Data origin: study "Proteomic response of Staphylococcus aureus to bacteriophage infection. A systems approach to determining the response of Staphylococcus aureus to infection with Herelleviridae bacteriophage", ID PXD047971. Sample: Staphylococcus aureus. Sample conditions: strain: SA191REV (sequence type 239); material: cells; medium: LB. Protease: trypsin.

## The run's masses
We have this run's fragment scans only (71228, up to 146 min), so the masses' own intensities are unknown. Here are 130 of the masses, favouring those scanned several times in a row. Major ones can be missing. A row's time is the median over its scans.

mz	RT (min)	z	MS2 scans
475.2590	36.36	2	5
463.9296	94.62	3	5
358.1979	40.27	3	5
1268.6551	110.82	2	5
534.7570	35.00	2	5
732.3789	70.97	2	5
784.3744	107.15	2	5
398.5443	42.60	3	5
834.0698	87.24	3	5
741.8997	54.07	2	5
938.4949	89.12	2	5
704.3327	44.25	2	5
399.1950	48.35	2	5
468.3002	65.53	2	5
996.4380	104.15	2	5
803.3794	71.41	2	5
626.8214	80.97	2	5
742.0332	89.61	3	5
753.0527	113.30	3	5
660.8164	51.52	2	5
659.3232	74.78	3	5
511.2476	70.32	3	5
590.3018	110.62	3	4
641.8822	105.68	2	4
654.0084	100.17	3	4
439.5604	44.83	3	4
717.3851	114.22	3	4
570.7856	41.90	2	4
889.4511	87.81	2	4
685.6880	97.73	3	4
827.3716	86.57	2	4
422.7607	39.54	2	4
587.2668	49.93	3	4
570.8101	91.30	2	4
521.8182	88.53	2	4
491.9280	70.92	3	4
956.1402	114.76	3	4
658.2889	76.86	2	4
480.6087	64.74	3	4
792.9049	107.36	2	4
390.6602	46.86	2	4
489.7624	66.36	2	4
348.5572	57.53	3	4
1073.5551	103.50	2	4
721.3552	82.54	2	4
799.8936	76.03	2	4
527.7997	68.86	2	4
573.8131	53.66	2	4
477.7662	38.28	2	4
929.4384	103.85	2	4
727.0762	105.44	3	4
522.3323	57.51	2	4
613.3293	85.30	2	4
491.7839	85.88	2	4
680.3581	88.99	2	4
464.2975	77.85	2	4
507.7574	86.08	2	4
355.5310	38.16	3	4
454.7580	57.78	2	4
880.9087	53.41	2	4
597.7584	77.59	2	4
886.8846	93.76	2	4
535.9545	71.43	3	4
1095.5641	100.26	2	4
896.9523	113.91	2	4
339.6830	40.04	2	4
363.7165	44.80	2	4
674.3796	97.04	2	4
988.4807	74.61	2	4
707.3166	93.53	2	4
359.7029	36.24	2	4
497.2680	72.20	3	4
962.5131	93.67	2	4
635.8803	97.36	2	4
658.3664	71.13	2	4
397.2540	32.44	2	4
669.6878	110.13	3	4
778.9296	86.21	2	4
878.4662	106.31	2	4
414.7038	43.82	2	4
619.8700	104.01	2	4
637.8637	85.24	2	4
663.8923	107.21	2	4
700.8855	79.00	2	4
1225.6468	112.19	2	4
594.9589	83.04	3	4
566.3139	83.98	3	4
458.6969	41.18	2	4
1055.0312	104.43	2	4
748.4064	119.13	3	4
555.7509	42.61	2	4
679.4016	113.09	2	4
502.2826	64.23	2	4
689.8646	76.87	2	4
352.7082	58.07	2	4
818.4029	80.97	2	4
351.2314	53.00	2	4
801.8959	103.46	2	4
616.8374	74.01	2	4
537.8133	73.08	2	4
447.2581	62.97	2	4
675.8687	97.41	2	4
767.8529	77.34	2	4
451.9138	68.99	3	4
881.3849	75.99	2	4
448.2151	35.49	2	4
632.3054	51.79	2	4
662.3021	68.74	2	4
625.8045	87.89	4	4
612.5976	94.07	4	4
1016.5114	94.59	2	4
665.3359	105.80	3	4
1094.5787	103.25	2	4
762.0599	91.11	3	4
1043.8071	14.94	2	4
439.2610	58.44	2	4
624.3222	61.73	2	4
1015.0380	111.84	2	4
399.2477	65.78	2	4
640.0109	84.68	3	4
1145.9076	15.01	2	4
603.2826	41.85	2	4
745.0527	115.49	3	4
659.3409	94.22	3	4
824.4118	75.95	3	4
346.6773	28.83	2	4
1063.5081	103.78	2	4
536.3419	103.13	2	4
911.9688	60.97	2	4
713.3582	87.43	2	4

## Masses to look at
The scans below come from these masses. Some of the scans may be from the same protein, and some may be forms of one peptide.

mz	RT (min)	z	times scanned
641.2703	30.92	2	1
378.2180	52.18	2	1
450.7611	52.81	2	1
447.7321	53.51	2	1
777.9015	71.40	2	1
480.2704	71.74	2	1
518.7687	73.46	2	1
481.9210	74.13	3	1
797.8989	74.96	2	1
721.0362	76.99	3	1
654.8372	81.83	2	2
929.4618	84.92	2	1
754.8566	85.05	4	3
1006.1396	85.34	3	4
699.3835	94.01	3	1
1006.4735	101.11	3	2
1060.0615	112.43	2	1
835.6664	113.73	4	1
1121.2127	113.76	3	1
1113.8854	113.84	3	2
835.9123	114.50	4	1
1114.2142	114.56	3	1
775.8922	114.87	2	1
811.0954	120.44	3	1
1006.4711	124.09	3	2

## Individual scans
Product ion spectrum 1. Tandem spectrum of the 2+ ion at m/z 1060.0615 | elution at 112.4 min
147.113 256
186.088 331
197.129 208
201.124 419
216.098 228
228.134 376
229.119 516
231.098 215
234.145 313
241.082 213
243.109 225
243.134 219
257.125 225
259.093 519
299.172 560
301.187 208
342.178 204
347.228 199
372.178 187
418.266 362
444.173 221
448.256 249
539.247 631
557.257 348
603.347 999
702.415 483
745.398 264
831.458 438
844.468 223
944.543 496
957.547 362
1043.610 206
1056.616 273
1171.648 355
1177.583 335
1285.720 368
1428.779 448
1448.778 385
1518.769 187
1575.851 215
Assigned peaks: 147.113 [y1 +K]; 234.145 [y2 +S]; 347.228 [y3 +L]; 418.266 [y4 +A]; 603.347 [y6 +GQ]; 702.415 [y7 +V]; 831.458 [y8 +E]; 944.543 [y9 +I]; 1043.610 [y10 +V]; 1285.720 [y12 +NQ]; 1448.778 [y13 +Y]; 259.093 [b2 +EE]; 372.178 [b3 +I]; 557.257 [b5 +NA]; 241.082 [b2-H2O]; 539.247 [b5-H2O]; 231.098 [a2]; 186.088 [int(NA)]; 201.124 [int(LS)]; 228.134 [int(IN)]; 229.119 [int(EV)]; 243.109 [int(NQ)]; 243.134 [int(EI)]; 257.125 [int(GQA)]; 299.172 [int(INA)]; 342.178 [int(NQV)]
Leading candidate: EEINALYNQVIEVGQALSK as its M+1 isotope (0.99)

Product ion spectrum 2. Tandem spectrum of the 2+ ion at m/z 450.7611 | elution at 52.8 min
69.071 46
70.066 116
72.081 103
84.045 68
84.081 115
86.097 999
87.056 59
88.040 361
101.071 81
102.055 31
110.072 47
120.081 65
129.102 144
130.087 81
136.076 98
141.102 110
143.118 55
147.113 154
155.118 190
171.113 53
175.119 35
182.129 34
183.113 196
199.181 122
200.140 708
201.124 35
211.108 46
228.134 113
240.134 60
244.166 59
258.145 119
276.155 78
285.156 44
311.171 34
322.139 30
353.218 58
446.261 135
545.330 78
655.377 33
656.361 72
Assigned peaks: 147.113 [y1 +K]; 228.134 [b2 +LN]; 285.156 [b3 +G]; 129.102 [y1-H2O]; 130.087 [y1-NH3]; 655.377 [y6-H2O]; 656.361 [y6-NH3]; 211.108 [b2-NH3]; 200.140 [a2]; 143.118 [int(GI-CO)]; 171.113 [int(GI)]; 84.045 [imm E-H2O]; 84.081 [imm K-NH3]; 86.097 [imm L/I]; 87.056 [imm N]; 102.055 [imm E]
Leading candidate: LNGIENLK (0.80)

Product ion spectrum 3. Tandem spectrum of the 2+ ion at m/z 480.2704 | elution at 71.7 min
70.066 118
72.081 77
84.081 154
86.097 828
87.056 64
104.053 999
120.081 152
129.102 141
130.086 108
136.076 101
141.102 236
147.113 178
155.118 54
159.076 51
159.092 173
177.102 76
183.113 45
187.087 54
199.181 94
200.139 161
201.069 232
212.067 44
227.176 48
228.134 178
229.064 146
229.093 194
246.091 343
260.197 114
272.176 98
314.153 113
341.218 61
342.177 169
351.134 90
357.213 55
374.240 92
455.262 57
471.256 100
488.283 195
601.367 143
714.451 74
Assigned peaks: 147.113 [y1 +K]; 260.197 [y2 +L]; 374.240 [y3 +N]; 488.283 [y4 +N]; 601.367 [y5 +L]; 714.451 [y6 +L]; 246.091 [b2 +MN]; 129.102 [y1-H2O]; 130.086 [y1-NH3]; 357.213 [y3-NH3]; 229.064 [b2-NH3]; 199.181 [int(LL-CO)]; 200.139 [int(NL-CO)]; 227.176 [int(LL)]; 228.134 [int(NL)]; 229.093 [int(NN)]; 341.218 [int(NLL)]; 342.177 [int(LNN)]; 455.262 [int(NLLN)]; 84.081 [imm K-NH3]; 86.097 [imm L/I]; 87.056 [imm N]; 104.053 [imm M]
Leading candidate: MNLLNNLK (0.99)

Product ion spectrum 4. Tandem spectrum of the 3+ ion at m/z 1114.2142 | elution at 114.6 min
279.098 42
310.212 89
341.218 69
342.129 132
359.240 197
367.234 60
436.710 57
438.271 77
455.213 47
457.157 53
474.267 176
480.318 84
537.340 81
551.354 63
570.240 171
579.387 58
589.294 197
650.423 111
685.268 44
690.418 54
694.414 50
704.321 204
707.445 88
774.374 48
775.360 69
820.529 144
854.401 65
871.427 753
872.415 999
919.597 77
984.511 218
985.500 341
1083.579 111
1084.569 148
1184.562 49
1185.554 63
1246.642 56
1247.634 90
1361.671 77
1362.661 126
Assigned peaks: 359.240 [y3 +AIR]; 474.267 [y4 +D]; 589.294 [y5 +D]; 704.321 [y6 +N(deam)]; 775.360 [y7 +A]; 872.415 [y8 +P]; 436.710 [y8²⁺]; 985.500 [y9 +I]; 1084.569 [y10 +V]; 1247.634 [y11 +Y]; 1362.661 [y12 +D]; 341.218 [b3 +LNI]; 438.271 [b4 +P]; 551.354 [b5 +I]; 650.423 [b6 +V]; 707.445 [b7 +G]; 820.529 [b8 +I]; 919.597 [b9 +V]; 854.401 [y8-H2O]; 690.418 [b7-NH3]; 279.098 [int(DY)]; 310.212 [int(PIV)]; 342.129 [int(PDE)]; 367.234 [int(PIVG)]; 455.213 [int(PDEI)]; 457.157 [int(DPDE)]; 480.318 [int(PIVGI)]; 570.240 [int(PDEID)]; 579.387 [int(PIVGIV)]
Leading candidate: LNIPIVGIVDTNC(cam)DPDEIDYVIPAN(deam)DDAIR (0.95)

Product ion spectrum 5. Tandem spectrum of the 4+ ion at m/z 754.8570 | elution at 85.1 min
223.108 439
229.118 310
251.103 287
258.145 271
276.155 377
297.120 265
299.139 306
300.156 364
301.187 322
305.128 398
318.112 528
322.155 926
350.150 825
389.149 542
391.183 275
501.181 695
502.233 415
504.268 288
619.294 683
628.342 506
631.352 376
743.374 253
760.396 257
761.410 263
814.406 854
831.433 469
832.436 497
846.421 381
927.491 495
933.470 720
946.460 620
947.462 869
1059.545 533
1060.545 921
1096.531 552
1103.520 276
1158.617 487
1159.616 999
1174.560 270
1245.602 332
Assigned peaks: 276.155 [y2 +EK]; 391.183 [y3 +D]; 504.268 [y4 +L]; 619.294 [y5 +D]; 846.421 [y7 +NI]; 1103.520 [y9 +EQ]; 1174.560 [y10 +A]; 1245.602 [y11 +A]; 318.112 [b3 +MAD]; 389.149 [b4 +A]; 502.233 [b5 +I]; 258.145 [y2-H2O]; 300.156 [int(DAI)]
Leading candidate: MADAILEGQQGVSNEEVAAEQNIDLDEK (0.90)
Likely co-fragmented peptide: WYVIDAEGQTLGR, 2+, precursor 754.38. Ions: 350.150 [b2]; 631.352 [y6]; 760.396 [y7]; 831.433 [y8]; 946.460 [y9]; 1059.545 [y10]; 1158.617 [y11]

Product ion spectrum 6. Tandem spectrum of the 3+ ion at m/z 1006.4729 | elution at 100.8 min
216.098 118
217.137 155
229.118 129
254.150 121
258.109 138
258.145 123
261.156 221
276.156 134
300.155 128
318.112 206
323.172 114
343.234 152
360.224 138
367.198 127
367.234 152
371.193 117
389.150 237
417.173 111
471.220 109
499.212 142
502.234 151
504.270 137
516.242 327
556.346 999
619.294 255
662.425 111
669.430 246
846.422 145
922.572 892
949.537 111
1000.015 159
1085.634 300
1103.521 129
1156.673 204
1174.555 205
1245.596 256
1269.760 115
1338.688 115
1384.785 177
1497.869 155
Assigned peaks: 276.156 [y2 +EK]; 504.270 [y4 +LD]; 619.294 [y5 +D]; 846.422 [y7 +NI]; 1103.521 [y9 +EQ]; 1174.555 [y10 +A]; 1245.596 [y11 +A]; 318.112 [b3 +MAD]; 389.150 [b4 +A]; 502.234 [b5 +I]; 258.145 [y2-H2O]; 258.109 [int(ADA)]; 300.155 [int(DAI)]; 371.193 [int(ADAI)]; 471.220 [int(QNID)]
Leading candidate: MADAILEGQQGVSDEEVAAEQNIDLDEK (0.50) or MADAILEGQQGVSNEEVAAEQNIDLDEK as its M+1 isotope (0.40)
The fragments do not clearly separate these candidates.

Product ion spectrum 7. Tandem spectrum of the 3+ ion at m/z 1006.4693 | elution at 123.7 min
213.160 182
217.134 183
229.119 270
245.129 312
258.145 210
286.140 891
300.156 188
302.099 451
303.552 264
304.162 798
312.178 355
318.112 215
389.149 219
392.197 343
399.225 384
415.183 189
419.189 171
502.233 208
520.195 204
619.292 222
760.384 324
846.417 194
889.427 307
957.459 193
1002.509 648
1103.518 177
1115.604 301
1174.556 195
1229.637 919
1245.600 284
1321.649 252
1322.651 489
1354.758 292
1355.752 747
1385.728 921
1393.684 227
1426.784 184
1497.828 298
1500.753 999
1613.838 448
Assigned peaks: 619.292 [y5]; 846.417 [y7 +NI]; 1103.518 [y9 +EQ]; 1174.556 [y10 +A]; 1245.600 [y11 +A]; 318.112 [b3 +MAD]; 389.149 [b4 +A]; 502.233 [b5 +I]; 258.145 [y2-H2O]; 957.459 [y8-NH3]
Leading candidate: MADAILEGQQGVSDEEVAAEQNIDLDEK (0.90)
Likely co-fragmented peptide: GEVLLDGVNILELEVDER, 2+, precursor 1006.53. Ions: 286.140 [b3]; 304.162 [y2]; 399.225 [b4]; 419.189 [y3]; 760.384 [y6]; 889.427 [y7]; 1002.509 [y8]; 1229.637 [y10]; 1385.728 [y12]; 1500.753 [y13]; 1613.838 [y14]

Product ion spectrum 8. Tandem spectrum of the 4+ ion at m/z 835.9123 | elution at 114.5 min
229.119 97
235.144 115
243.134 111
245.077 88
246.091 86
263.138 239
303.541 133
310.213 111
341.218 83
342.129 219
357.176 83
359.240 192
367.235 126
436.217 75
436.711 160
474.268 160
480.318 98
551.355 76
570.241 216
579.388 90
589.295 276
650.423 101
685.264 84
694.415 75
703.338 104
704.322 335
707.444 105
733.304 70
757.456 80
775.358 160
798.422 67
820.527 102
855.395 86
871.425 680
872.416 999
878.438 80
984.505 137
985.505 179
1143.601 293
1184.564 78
The same neutral mass as scan 4, in a different charge state and at about the same time. The peaks in common include scan 4's b8, y3, y4, y5, y6, y7, y8 and y8²⁺.
Assigned peaks: 359.240 [y3 +AIR]; 474.268 [y4 +D]; 589.295 [y5 +D]; 704.322 [y6 +N(deam)]; 775.358 [y7 +A]; 872.416 [y8 +P]; 436.711 [y8²⁺]; 341.218 [b3 +LNI]; 551.355 [b5 +PI]; 650.423 [b6 +V]; 707.444 [b7 +G]; 820.527 [b8 +I]; 229.119 [int(ID)]; 235.144 [int(YV-CO)]; 243.134 [int(EI)]; 245.077 [int(DE)]; 263.138 [int(YV)]; 310.213 [int(PIV)]; 342.129 [int(PDE)]; 367.235 [int(PIVG)]; 480.318 [int(PIVGI)]; 570.241 [int(PDEID)]; 579.388 [int(PIVGIV)]; 733.304 [int(PDEIDY)]
Leading candidate: LNIPIVGIVDTNC(cam)DPDEIDYVIPAN(deam)DDAIR (0.85)

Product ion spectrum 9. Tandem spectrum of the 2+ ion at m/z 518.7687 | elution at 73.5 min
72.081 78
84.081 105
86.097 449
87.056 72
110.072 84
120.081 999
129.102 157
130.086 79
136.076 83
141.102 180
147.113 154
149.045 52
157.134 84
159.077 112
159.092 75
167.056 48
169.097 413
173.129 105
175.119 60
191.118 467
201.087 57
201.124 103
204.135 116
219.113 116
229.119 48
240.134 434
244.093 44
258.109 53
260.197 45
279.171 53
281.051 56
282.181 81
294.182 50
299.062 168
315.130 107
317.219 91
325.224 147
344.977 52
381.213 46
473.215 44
Assigned peaks: 147.113 [y1 +K]; 294.182 [y2 +F]; 381.213 [y3 +S]; 129.102 [y1-H2O]; 130.086 [y1-NH3]; 159.077 [a2]; 84.081 [imm K-NH3]; 86.097 [imm L/I]; 87.056 [imm N]; 120.081 [imm F]
Leading candidate: DANLEISFK (0.90)

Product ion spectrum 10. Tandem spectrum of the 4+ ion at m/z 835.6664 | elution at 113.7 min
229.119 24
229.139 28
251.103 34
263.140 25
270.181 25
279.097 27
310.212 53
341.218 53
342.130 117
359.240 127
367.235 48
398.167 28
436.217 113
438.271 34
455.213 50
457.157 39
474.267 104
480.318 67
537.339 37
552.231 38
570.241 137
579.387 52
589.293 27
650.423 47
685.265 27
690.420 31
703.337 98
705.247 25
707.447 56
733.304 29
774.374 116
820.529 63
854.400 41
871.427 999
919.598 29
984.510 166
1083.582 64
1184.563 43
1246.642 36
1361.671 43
Against scan 8, this peptide measures about 0.98 Da lighter. Shared peaks include that scan's b3, b6, b7, b8, y3, y4 and y5. Moved by the same mass, divided by the ion's charge: scan 8's y6 to 703.337, y7 to 774.374, y8 to 871.427, y8²⁺ to 436.217.
Assigned peaks: 359.240 [y3 +AIR]; 474.267 [y4 +D]; 589.293 [y5 +D]; 703.337 [y6 +N]; 774.374 [y7 +A]; 871.427 [y8 +P]; 436.217 [y8²⁺]; 984.510 [y9 +I]; 1083.582 [y10 +V]; 1246.642 [y11 +Y]; 1361.671 [y12 +D]; 341.218 [b3 +LNI]; 438.271 [b4 +P]; 650.423 [b6 +IV]; 707.447 [b7 +G]; 820.529 [b8 +I]; 919.598 [b9 +V]; 854.400 [y8-NH3]; 690.420 [b7-NH3]; 229.119 [int(ID)]; 251.103 [int(DY-CO)]; 263.140 [int(YV)]; 270.181 [int(IVG)]; 279.097 [int(DY)]; 310.212 [int(PIV)]; 342.130 [int(PDE)]; 367.235 [int(PIVG)]; 398.167 [int(PAND)]; 455.213 [int(PDEI)]; 457.157 [int(DPDE)]; 480.318 [int(PIVGI)]; 570.241 [int(PDEID)]; 579.387 [int(PIVGIV)]; 733.304 [int(PDEIDY)]
Leading candidate: LNIPIVGIVDTNC(cam)DPDEIDYVIPANDDAIR (0.99)

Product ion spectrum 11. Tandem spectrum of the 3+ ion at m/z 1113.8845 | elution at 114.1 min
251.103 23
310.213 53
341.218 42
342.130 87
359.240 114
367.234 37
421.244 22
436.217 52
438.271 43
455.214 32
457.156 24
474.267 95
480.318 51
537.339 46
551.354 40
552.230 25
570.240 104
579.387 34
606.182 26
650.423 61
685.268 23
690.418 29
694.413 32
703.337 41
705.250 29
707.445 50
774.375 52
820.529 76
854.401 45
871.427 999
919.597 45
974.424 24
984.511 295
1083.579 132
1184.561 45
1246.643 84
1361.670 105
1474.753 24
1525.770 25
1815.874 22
Same neutral mass as scan 10, at another charge and at about the same time. The peaks in common include scan 10's y6, y7, y8, y8²⁺, y9, y10, y11 and y12.
Assigned peaks: 359.240 [y3 +AIR]; 474.267 [y4 +D]; 703.337 [y6 +ND]; 774.375 [y7 +A]; 871.427 [y8 +P]; 436.217 [y8²⁺]; 984.511 [y9 +I]; 1083.579 [y10 +V]; 1246.643 [y11 +Y]; 1361.670 [y12 +D]; 1474.753 [y13 +I]; 1815.874 [y16 +PDE]; 341.218 [b3 +LNI]; 438.271 [b4 +P]; 551.354 [b5 +I]; 650.423 [b6 +V]; 707.445 [b7 +G]; 820.529 [b8 +I]; 919.597 [b9 +V]; 854.401 [y8-NH3]; 421.244 [b4-NH3]; 690.418 [b7-NH3]; 310.213 [int(PIV)]; 342.130 [int(PDE)]; 367.234 [int(PIVG)]; 455.214 [int(PDEI)]; 457.156 [int(DPDE)]; 480.318 [int(PIVGI)]; 570.240 [int(PDEID)]; 579.387 [int(PIVGIV)]
Leading candidate: LNIPIVGIVDTNC(cam)DPDEIDYVIPANDDAIR (0.99)

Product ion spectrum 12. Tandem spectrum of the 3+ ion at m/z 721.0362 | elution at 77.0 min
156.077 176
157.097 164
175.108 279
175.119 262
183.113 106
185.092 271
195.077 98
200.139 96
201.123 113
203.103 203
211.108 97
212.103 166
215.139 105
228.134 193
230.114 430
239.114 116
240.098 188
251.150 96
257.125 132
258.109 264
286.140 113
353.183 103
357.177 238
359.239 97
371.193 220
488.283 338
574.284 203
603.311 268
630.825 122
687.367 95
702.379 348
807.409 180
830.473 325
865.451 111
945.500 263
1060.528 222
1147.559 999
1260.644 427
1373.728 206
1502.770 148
Assigned peaks: 175.119 [y1 +R]; 359.239 [y3 +IA]; 488.283 [y4 +E]; 603.311 [y5 +D]; 702.379 [y6 +V]; 830.473 [y7 +K]; 945.500 [y8 +D]; 1060.528 [y9 +D]; 1147.559 [y10 +S]; 574.284 [y10²⁺]; 1260.644 [y11 +I]; 630.825 [y11²⁺]; 1373.728 [y12 +L]; 687.367 [y12²⁺]; 1502.770 [y13 +E]; 865.451 [y15²⁺ +VQ]; 203.103 [b2 +TT]; 807.409 [y14-NH3²⁺]; 185.092 [b2-H2O]; 286.140 [b3-H2O]; 175.108 [a2]; 183.113 [int(IS-H2O)]; 200.139 [int(QV-CO)]; 201.123 [int(IS)]; 212.103 [int(TQ-H2O)]; 228.134 [int(QV)]; 230.114 [int(TQ)]; 240.098 [int(QE-H2O)]; 258.109 [int(QE)]; 353.183 [int(QEL-H2O)]; 357.177 [int(VQE)]; 371.193 [int(QEL)]
Leading candidate: TTTQVQELISDDKVDEIAR (0.99)

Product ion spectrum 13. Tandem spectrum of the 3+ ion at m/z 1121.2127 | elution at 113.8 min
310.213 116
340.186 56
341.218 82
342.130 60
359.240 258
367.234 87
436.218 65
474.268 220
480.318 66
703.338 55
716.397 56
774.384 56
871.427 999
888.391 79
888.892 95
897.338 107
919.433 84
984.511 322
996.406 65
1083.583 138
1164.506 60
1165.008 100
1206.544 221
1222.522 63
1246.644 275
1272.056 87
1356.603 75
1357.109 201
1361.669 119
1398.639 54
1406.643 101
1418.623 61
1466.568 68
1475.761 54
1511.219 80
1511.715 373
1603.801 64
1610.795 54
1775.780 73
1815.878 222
Assigned peaks: 359.240 [y3 +AIR]; 474.268 [y4 +D]; 703.338 [y6 +ND]; 871.427 [y8 +PA]; 436.218 [y8²⁺]; 984.511 [y9 +I]; 1083.583 [y10 +V]; 1246.644 [y11 +Y]; 1361.669 [y12 +D]; 1603.801 [y14 +EI]; 1815.878 [y16 +PD]; 1164.506 [y20²⁺]; 1356.603 [y24²⁺]; 1511.219 [y27²⁺ +PIV]; 341.218 [b3 +LNI]; 310.213 [int(PIV)]; 342.130 [int(PDE)]; 367.234 [int(PIVG)]; 480.318 [int(PIVGI)]; 1165.008 [y20²⁺ isotope]; 1357.109 [y24²⁺ isotope]
Leading candidate: LNIPIVGIVDTNC(cam)DPDEIDYVIPANDDAIR with a sodium ion in place of a proton (+21.982 Da); the site is not settled (0.40)

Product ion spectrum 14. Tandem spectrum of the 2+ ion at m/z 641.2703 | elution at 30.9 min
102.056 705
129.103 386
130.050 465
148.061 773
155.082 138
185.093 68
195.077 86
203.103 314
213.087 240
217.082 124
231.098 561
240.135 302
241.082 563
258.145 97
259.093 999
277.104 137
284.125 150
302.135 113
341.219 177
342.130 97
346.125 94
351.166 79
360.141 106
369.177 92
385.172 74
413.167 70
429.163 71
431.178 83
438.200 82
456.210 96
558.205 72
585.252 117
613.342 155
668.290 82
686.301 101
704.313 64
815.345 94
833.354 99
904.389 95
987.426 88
Assigned peaks: 148.061 [y1 +E]; 277.104 [y2 +E]; 258.145 [b2 +EK]; 302.135 [b5²⁺ +SEE]; 704.313 [b6 +T]; 833.354 [b7 +E]; 904.389 [b8 +A]; 130.050 [y1-H2O]; 259.093 [y2-H2O]; 360.141 [y3-H2O]; 431.178 [y4-H2O]; 240.135 [b2-H2O]; 456.210 [b4-H2O]; 585.252 [b5-H2O]; 686.301 [b6-H2O]; 815.345 [b7-H2O]; 987.426 [b9-H2O]; 102.056 [a1]; 203.103 [int(ET-CO)]; 213.087 [int(ET-H2O)]; 217.082 [int(SE)]; 231.098 [int(ET)]; 346.125 [int(SEE)]
Leading candidate: EKSEETEATEE (0.99)

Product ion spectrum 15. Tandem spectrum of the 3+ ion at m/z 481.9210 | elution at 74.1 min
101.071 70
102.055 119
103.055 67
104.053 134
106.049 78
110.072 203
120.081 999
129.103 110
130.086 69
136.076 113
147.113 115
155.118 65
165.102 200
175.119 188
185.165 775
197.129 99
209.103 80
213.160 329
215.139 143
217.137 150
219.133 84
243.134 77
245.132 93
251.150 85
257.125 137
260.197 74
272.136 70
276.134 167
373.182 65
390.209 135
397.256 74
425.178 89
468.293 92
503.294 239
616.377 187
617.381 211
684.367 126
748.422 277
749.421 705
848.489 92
Assigned peaks: 147.113 [y1 +K]; 260.197 [y2 +L]; 397.256 [y3 +H]; 468.293 [y4 +A]; 684.367 [y6 +SE]; 390.209 [y10³⁺]; 276.134 [b2 +FQ]; 129.103 [y1-H2O]; 130.086 [y1-NH3]; 425.178 [int(SEAH)]; 101.071 [imm Q]; 102.055 [imm E]; 110.072 [imm H]; 120.081 [imm F]
Leading candidate: FQLEELSEAHLK (0.99)

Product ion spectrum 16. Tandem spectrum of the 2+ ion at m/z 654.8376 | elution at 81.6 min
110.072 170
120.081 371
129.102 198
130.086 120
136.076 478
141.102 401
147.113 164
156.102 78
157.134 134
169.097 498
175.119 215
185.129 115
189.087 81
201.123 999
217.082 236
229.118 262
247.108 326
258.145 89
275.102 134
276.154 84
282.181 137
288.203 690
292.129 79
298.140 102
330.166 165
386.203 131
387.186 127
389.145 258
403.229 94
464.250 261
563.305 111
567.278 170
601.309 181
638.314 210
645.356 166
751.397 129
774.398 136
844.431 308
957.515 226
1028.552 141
Assigned peaks: 147.113 [y1 +K]; 276.154 [y2 +E]; 567.278 [y4 +YQ]; 638.314 [y5 +A]; 751.397 [y6 +I]; 229.118 [b2 +DI]; 129.102 [y1-H2O]; 130.086 [y1-NH3]; 258.145 [y2-H2O]; 386.203 [y3-H2O]; 387.186 [y3-NH3]; 298.140 [b3-H2O]; 201.123 [a2]; 330.166 [int(ISE)]; 136.076 [imm Y]
Leading candidate: DISELIAYQEK (0.99)

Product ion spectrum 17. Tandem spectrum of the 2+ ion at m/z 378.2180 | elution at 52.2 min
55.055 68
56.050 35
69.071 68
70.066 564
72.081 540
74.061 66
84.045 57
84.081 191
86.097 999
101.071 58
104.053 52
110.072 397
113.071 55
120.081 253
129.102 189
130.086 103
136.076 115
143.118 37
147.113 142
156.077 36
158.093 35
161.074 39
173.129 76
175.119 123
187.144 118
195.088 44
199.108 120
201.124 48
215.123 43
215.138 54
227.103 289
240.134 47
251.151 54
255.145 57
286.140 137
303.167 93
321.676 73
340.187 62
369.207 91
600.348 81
Assigned peaks: none
Leading candidate: no reliable match

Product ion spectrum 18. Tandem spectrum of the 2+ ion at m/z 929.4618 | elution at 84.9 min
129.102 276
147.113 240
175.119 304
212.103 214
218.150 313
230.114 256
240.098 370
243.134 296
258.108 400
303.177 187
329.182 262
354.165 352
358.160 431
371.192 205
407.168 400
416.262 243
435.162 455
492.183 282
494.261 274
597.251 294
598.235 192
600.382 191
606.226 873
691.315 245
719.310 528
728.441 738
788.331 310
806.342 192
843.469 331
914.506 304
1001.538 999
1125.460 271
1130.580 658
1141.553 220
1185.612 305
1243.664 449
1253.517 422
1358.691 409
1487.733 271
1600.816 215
Assigned peaks: 175.119 [y1 +R]; 303.177 [y2 +Q]; 416.262 [y3 +L]; 600.382 [y5 +AL]; 728.441 [y6 +Q]; 843.469 [y7 +D]; 914.506 [y8 +A]; 1001.538 [y9 +S]; 1130.580 [y10 +E]; 1243.664 [y11 +L]; 1358.691 [y12 +D]; 1487.733 [y13 +E]; 1600.816 [y14 +L]; 258.108 [b2 +QE]; 371.192 [b3 +L]; 240.098 [b2-H2O]; 354.165 [b3-NH3]; 597.251 [b5-H2O]; 598.235 [b5-NH3]; 230.114 [a2]; 243.134 [int(EL)]; 358.160 [int(LED)]
Leading candidate: QELEDLESADQALLQR (0.99)

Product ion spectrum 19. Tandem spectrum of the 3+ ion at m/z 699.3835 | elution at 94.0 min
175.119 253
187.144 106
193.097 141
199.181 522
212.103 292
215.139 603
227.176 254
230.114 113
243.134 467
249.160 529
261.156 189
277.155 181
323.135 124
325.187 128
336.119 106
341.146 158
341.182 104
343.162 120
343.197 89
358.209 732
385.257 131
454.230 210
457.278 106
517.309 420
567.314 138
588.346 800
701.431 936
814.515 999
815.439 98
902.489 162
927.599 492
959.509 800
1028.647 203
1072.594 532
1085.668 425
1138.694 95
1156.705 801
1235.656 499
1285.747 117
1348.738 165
Assigned peaks: 261.156 [y2 +NK]; 358.209 [y3 +P]; 457.278 [y4 +V]; 343.197 [y6²⁺ +DI]; 277.155 [b2 +LY]; 341.182 [y3-NH3]; 249.160 [a2]
Leading candidate: LYELSNHLLTINDIVPNK (0.90)
Likely co-fragmented peptide: IEAGTLLIAGAITR, 2+, precursor 699.92. Ions: 175.119 [y1]; 243.134 [b2]; 517.309 [y5]; 588.346 [y6]; 701.431 [y7]; 814.515 [y8]; 927.599 [y9]; 1028.647 [y10]; 1085.668 [y11]; 1156.705 [y12]; 1285.747 [y13]

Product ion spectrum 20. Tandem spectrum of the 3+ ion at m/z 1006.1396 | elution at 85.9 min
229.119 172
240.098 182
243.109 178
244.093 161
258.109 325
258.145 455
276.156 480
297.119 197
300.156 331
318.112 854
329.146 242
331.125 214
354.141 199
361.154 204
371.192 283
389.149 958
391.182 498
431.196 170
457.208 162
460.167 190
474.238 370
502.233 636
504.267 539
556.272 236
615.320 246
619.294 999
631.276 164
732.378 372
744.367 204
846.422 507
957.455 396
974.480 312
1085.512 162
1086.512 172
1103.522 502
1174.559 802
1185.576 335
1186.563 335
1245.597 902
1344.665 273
The same neutral mass as scan 5, at another charge. Shared peaks include that scan's y2, y3, y4, y5, y7, y9, y10 and y11.
Assigned peaks: 276.156 [y2 +EK]; 391.182 [y3 +D]; 504.267 [y4 +L]; 619.294 [y5 +D]; 732.378 [y6 +I]; 846.422 [y7 +N]; 974.480 [y8 +Q]; 1103.522 [y9 +E]; 1174.559 [y10 +A]; 1245.597 [y11 +A]; 1344.665 [y12 +V]; 318.112 [b3 +MAD]; 389.149 [b4 +A]; 502.233 [b5 +I]; 615.320 [b6 +L]; 744.367 [b7 +E]; 258.145 [y2-H2O]; 957.455 [y8-NH3]; 1085.512 [y9-H2O]; 361.154 [a4]; 474.238 [a5]; 229.119 [int(EV)]; 240.098 [int(EQ-H2O)]; 243.109 [int(QN)]; 244.093 [int(NE)]; 258.109 [int(EQ)]; 300.156 [int(DAI)]; 329.146 [int(AEQ)]; 331.125 [int(SNE)]; 371.192 [int(ADAI)]; 460.167 [int(SNEE)]; 1086.512 [y9-H2O isotope]
Leading candidate: MADAILEGQQGVSNEEVAAEQNIDLDEK (0.99)

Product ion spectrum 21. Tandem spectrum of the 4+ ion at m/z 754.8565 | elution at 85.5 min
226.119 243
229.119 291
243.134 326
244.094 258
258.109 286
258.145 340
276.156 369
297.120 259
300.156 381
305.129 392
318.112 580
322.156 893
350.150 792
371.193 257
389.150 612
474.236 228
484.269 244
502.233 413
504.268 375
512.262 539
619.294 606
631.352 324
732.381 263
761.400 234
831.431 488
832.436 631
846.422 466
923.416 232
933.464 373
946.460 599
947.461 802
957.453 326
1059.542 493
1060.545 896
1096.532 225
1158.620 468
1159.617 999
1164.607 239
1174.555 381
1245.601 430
Same neutral mass as scan 20, in a different charge state and at about the same time. Recurring here: scan 20's b5, y2, y4, y5, y6, y7, y10 and y11.
Assigned peaks: 276.156 [y2 +EK]; 504.268 [y4 +LD]; 619.294 [y5 +D]; 732.381 [y6 +I]; 846.422 [y7 +N]; 1174.555 [y10 +AEQ]; 1245.601 [y11 +A]; 318.112 [b3 +MAD]; 389.150 [b4 +A]; 502.233 [b5 +I]; 258.145 [y2-H2O]; 957.453 [y8-NH3]; 474.236 [a5]; 258.109 [int(ADA)]; 300.156 [int(DAI)]; 371.193 [int(ADAI)]
Leading candidate: MADAILEGQQGVSNEEVAAEQNIDLDEK (0.90)
Likely co-fragmented peptide: WYVIDAEGQTLGR, 2+, precursor 754.38. Ions: 350.150 [b2]; 631.352 [y6]; 831.431 [y8]; 946.460 [y9]; 1059.542 [y10]; 1158.620 [y11]

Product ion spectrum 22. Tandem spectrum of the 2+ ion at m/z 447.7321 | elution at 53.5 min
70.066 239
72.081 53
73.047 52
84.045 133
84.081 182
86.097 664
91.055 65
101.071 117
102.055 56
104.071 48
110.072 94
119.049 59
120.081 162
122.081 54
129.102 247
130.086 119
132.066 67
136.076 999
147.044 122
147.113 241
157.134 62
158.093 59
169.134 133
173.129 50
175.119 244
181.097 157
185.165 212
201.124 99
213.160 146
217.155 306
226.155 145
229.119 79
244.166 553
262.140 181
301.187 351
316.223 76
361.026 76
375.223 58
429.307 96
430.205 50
Assigned peaks: 147.113 [y1 +K]; 262.140 [y2 +D]; 375.223 [y3 +L]; 129.102 [y1-H2O]; 130.086 [y1-NH3]; 84.045 [imm Q-NH3]; 84.081 [imm K-NH3]; 86.097 [imm L/I]; 101.071 [imm Q]; 136.076 [imm Y]
Leading candidate: YQDLLDK (0.95)

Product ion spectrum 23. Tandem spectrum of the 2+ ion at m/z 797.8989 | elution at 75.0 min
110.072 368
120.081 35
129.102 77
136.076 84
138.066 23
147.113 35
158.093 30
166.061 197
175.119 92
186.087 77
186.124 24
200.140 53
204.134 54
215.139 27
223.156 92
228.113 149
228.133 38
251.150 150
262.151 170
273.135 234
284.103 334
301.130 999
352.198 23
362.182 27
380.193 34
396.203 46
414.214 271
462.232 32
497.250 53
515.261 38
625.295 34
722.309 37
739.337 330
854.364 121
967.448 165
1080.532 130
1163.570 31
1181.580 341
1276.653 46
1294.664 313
Assigned peaks: 175.119 [y1 +R]; 262.151 [y2 +S]; 462.232 [y4 +AE]; 625.295 [y5 +Y]; 739.337 [y6 +N]; 854.364 [y7 +D]; 967.448 [y8 +L]; 1080.532 [y9 +L]; 1181.580 [y10 +T]; 1294.664 [y11 +L]; 301.130 [b2 +YH]; 414.214 [b3 +L]; 515.261 [b4 +T]; 158.093 [y1-NH3]; 722.309 [y6-NH3]; 1163.570 [y10-H2O]; 1276.653 [y11-H2O]; 396.203 [b3-H2O]; 497.250 [b4-H2O]; 273.135 [a2]; 215.139 [int(LT)]; 223.156 [int(HL-CO)]; 251.150 [int(HL)]; 352.198 [int(HLT)]; 110.072 [imm H]; 136.076 [imm Y]
Leading candidate: YHLTLLDNYAESR (0.99)

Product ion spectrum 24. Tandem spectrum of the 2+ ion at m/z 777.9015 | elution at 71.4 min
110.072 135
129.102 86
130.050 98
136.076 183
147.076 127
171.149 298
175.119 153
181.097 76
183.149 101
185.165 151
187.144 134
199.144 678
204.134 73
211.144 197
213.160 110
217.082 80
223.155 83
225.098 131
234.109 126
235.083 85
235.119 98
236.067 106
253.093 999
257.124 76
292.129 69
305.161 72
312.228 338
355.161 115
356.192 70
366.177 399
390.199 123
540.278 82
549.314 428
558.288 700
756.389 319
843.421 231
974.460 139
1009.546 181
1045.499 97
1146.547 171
Assigned peaks: 253.093 [b2 +DH]; 366.177 [b3 +I]; 129.102 [y1-H2O]; 235.083 [b2-H2O]; 225.098 [a2]; 356.192 [int(IQN)]; 110.072 [imm H]
Leading candidate: DHIVSEIQNLQMK (0.60)

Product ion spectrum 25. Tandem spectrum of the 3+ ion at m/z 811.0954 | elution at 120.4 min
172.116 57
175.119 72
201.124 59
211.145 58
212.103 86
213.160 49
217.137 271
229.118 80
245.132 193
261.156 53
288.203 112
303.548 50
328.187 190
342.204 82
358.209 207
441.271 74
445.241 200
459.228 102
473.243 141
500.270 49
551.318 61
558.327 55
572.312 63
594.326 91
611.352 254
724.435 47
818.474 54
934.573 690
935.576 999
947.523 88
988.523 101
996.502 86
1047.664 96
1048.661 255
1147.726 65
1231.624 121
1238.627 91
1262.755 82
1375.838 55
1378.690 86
Assigned peaks: 261.156 [y2 +NK]; 358.209 [y3 +P]; 445.241 [y4 +S]; 558.327 [y5 +I]; 818.474 [y7 +FL]; 947.523 [y8 +E]; 500.270 [b4]; 996.502 [b9]; 1238.627 [b11 +IE]
Leading candidate: KLEEPNIDGIEFVEFLISPNK (0.90)

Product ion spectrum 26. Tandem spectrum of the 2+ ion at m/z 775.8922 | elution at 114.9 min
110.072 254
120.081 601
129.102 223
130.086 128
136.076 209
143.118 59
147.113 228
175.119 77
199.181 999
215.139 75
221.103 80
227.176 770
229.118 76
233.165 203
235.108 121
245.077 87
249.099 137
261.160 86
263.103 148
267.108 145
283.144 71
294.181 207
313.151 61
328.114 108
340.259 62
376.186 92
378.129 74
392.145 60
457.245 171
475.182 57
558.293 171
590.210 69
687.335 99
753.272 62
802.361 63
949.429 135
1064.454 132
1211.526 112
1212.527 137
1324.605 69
Assigned peaks: 147.113 [y1 +K]; 294.181 [y2 +F]; 457.245 [y3 +Y]; 558.293 [y4 +T]; 687.335 [y5 +E]; 802.361 [y6 +D]; 949.429 [y7 +F]; 1064.454 [y8 +D]; 1211.526 [y9 +F]; 1324.605 [y10 +L]; 227.176 [b2 +LL]; 340.259 [b3 +L]; 129.102 [y1-H2O]; 130.086 [y1-NH3]; 199.181 [a2]; 233.165 [int(LF-CO)]; 235.108 [int(FD-CO)]; 245.077 [int(DE)]; 261.160 [int(LF)]; 263.103 [int(FD)]; 376.186 [int(LFD)]; 378.129 [int(DFD)]; 392.145 [int(FDE)]; 120.081 [imm F]; 136.076 [imm Y]; 1212.527 [y9 isotope]
Leading candidate: LLLFDFDETYFK (0.99)

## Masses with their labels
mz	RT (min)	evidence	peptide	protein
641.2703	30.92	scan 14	EKSEETEATEE	rpsB
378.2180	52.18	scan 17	no label	-
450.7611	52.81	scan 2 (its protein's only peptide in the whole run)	LNGIENLK (uncertain)	agrC, if the peptide is right (rests on one peptide)
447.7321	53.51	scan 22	YQDLLDK	recN
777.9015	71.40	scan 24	DHIVSEIQNLQMK (uncertain)	recN, if the peptide is right
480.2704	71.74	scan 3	MNLLNNLK	recN
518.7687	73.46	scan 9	DANLEISFK	recN
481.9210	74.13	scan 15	FQLEELSEAHLK	recN
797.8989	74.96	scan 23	YHLTLLDNYAESR	recN
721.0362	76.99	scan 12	TTTQVQELISDDKVDEIAR	recN
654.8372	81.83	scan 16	DISELIAYQEK	recN
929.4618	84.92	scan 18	QELEDLESADQALLQR	recN
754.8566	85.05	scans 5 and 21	MADAILEGQQGVSNEEVAAEQNIDLDEK	rpsB
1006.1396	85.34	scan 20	MADAILEGQQGVSNEEVAAEQNIDLDEK	rpsB
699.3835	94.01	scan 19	LYELSNHLLTINDIVPNK	recN
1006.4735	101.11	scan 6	MADAILEGQQGVSDEEVAAEQNIDLDEK (uncertain)	rpsB (or a close relative), if the peptide is right
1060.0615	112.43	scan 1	EEINALYNQVIEVGQALSK as its M+1 isotope	recN
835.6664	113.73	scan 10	LNIPIVGIVDTNC(cam)DPDEIDYVIPANDDAIR	rpsB
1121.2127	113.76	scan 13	LNIPIVGIVDTNC(cam)DPDEIDYVIPANDDAIR with a sodium ion in place of a proton (+21.982 Da); the site is not settled (only a guess)	rpsB, if the peptide is right
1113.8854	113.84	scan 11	LNIPIVGIVDTNC(cam)DPDEIDYVIPANDDAIR	rpsB
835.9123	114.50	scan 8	LNIPIVGIVDTNC(cam)DPDEIDYVIPAN(deam)DDAIR	rpsB
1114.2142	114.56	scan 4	LNIPIVGIVDTNC(cam)DPDEIDYVIPAN(deam)DDAIR	rpsB
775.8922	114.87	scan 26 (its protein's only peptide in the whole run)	LLLFDFDETYFK	Uncharacterized hydrolase in edin-B 3'region (Q8GAX4) (or a close relative) (rests on one peptide)
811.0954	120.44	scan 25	KLEEPNIDGIEFVEFLISPNK	recN
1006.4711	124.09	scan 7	MADAILEGQQGVSDEEVAAEQNIDLDEK	rpsB (or a close relative)

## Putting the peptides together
- Scans 1, 3, 9, 12, 15, 16, 18, 19, 22, 23 and 25: 11 peptides of DNA repair protein RecN (recN, A0AAW4Y4T4). These scans cover residues 142-161, 174-189, 195-206, 247-264, 307-314, 320-330, 350-368, 392-421 and 515-533 of its 559 residues. Scan 24 may belong here too.
- Scans 4, 5, 7, 8, 10, 11, 14, 20 and 21: 4 peptides of Small ribosomal subunit protein uS2 (rpsB, P66543). These scans cover residues 179-208 and 217-255 of its 255 residues. 1 of the peptides could also come from a close relative. Scans 6 and 13 may belong here too.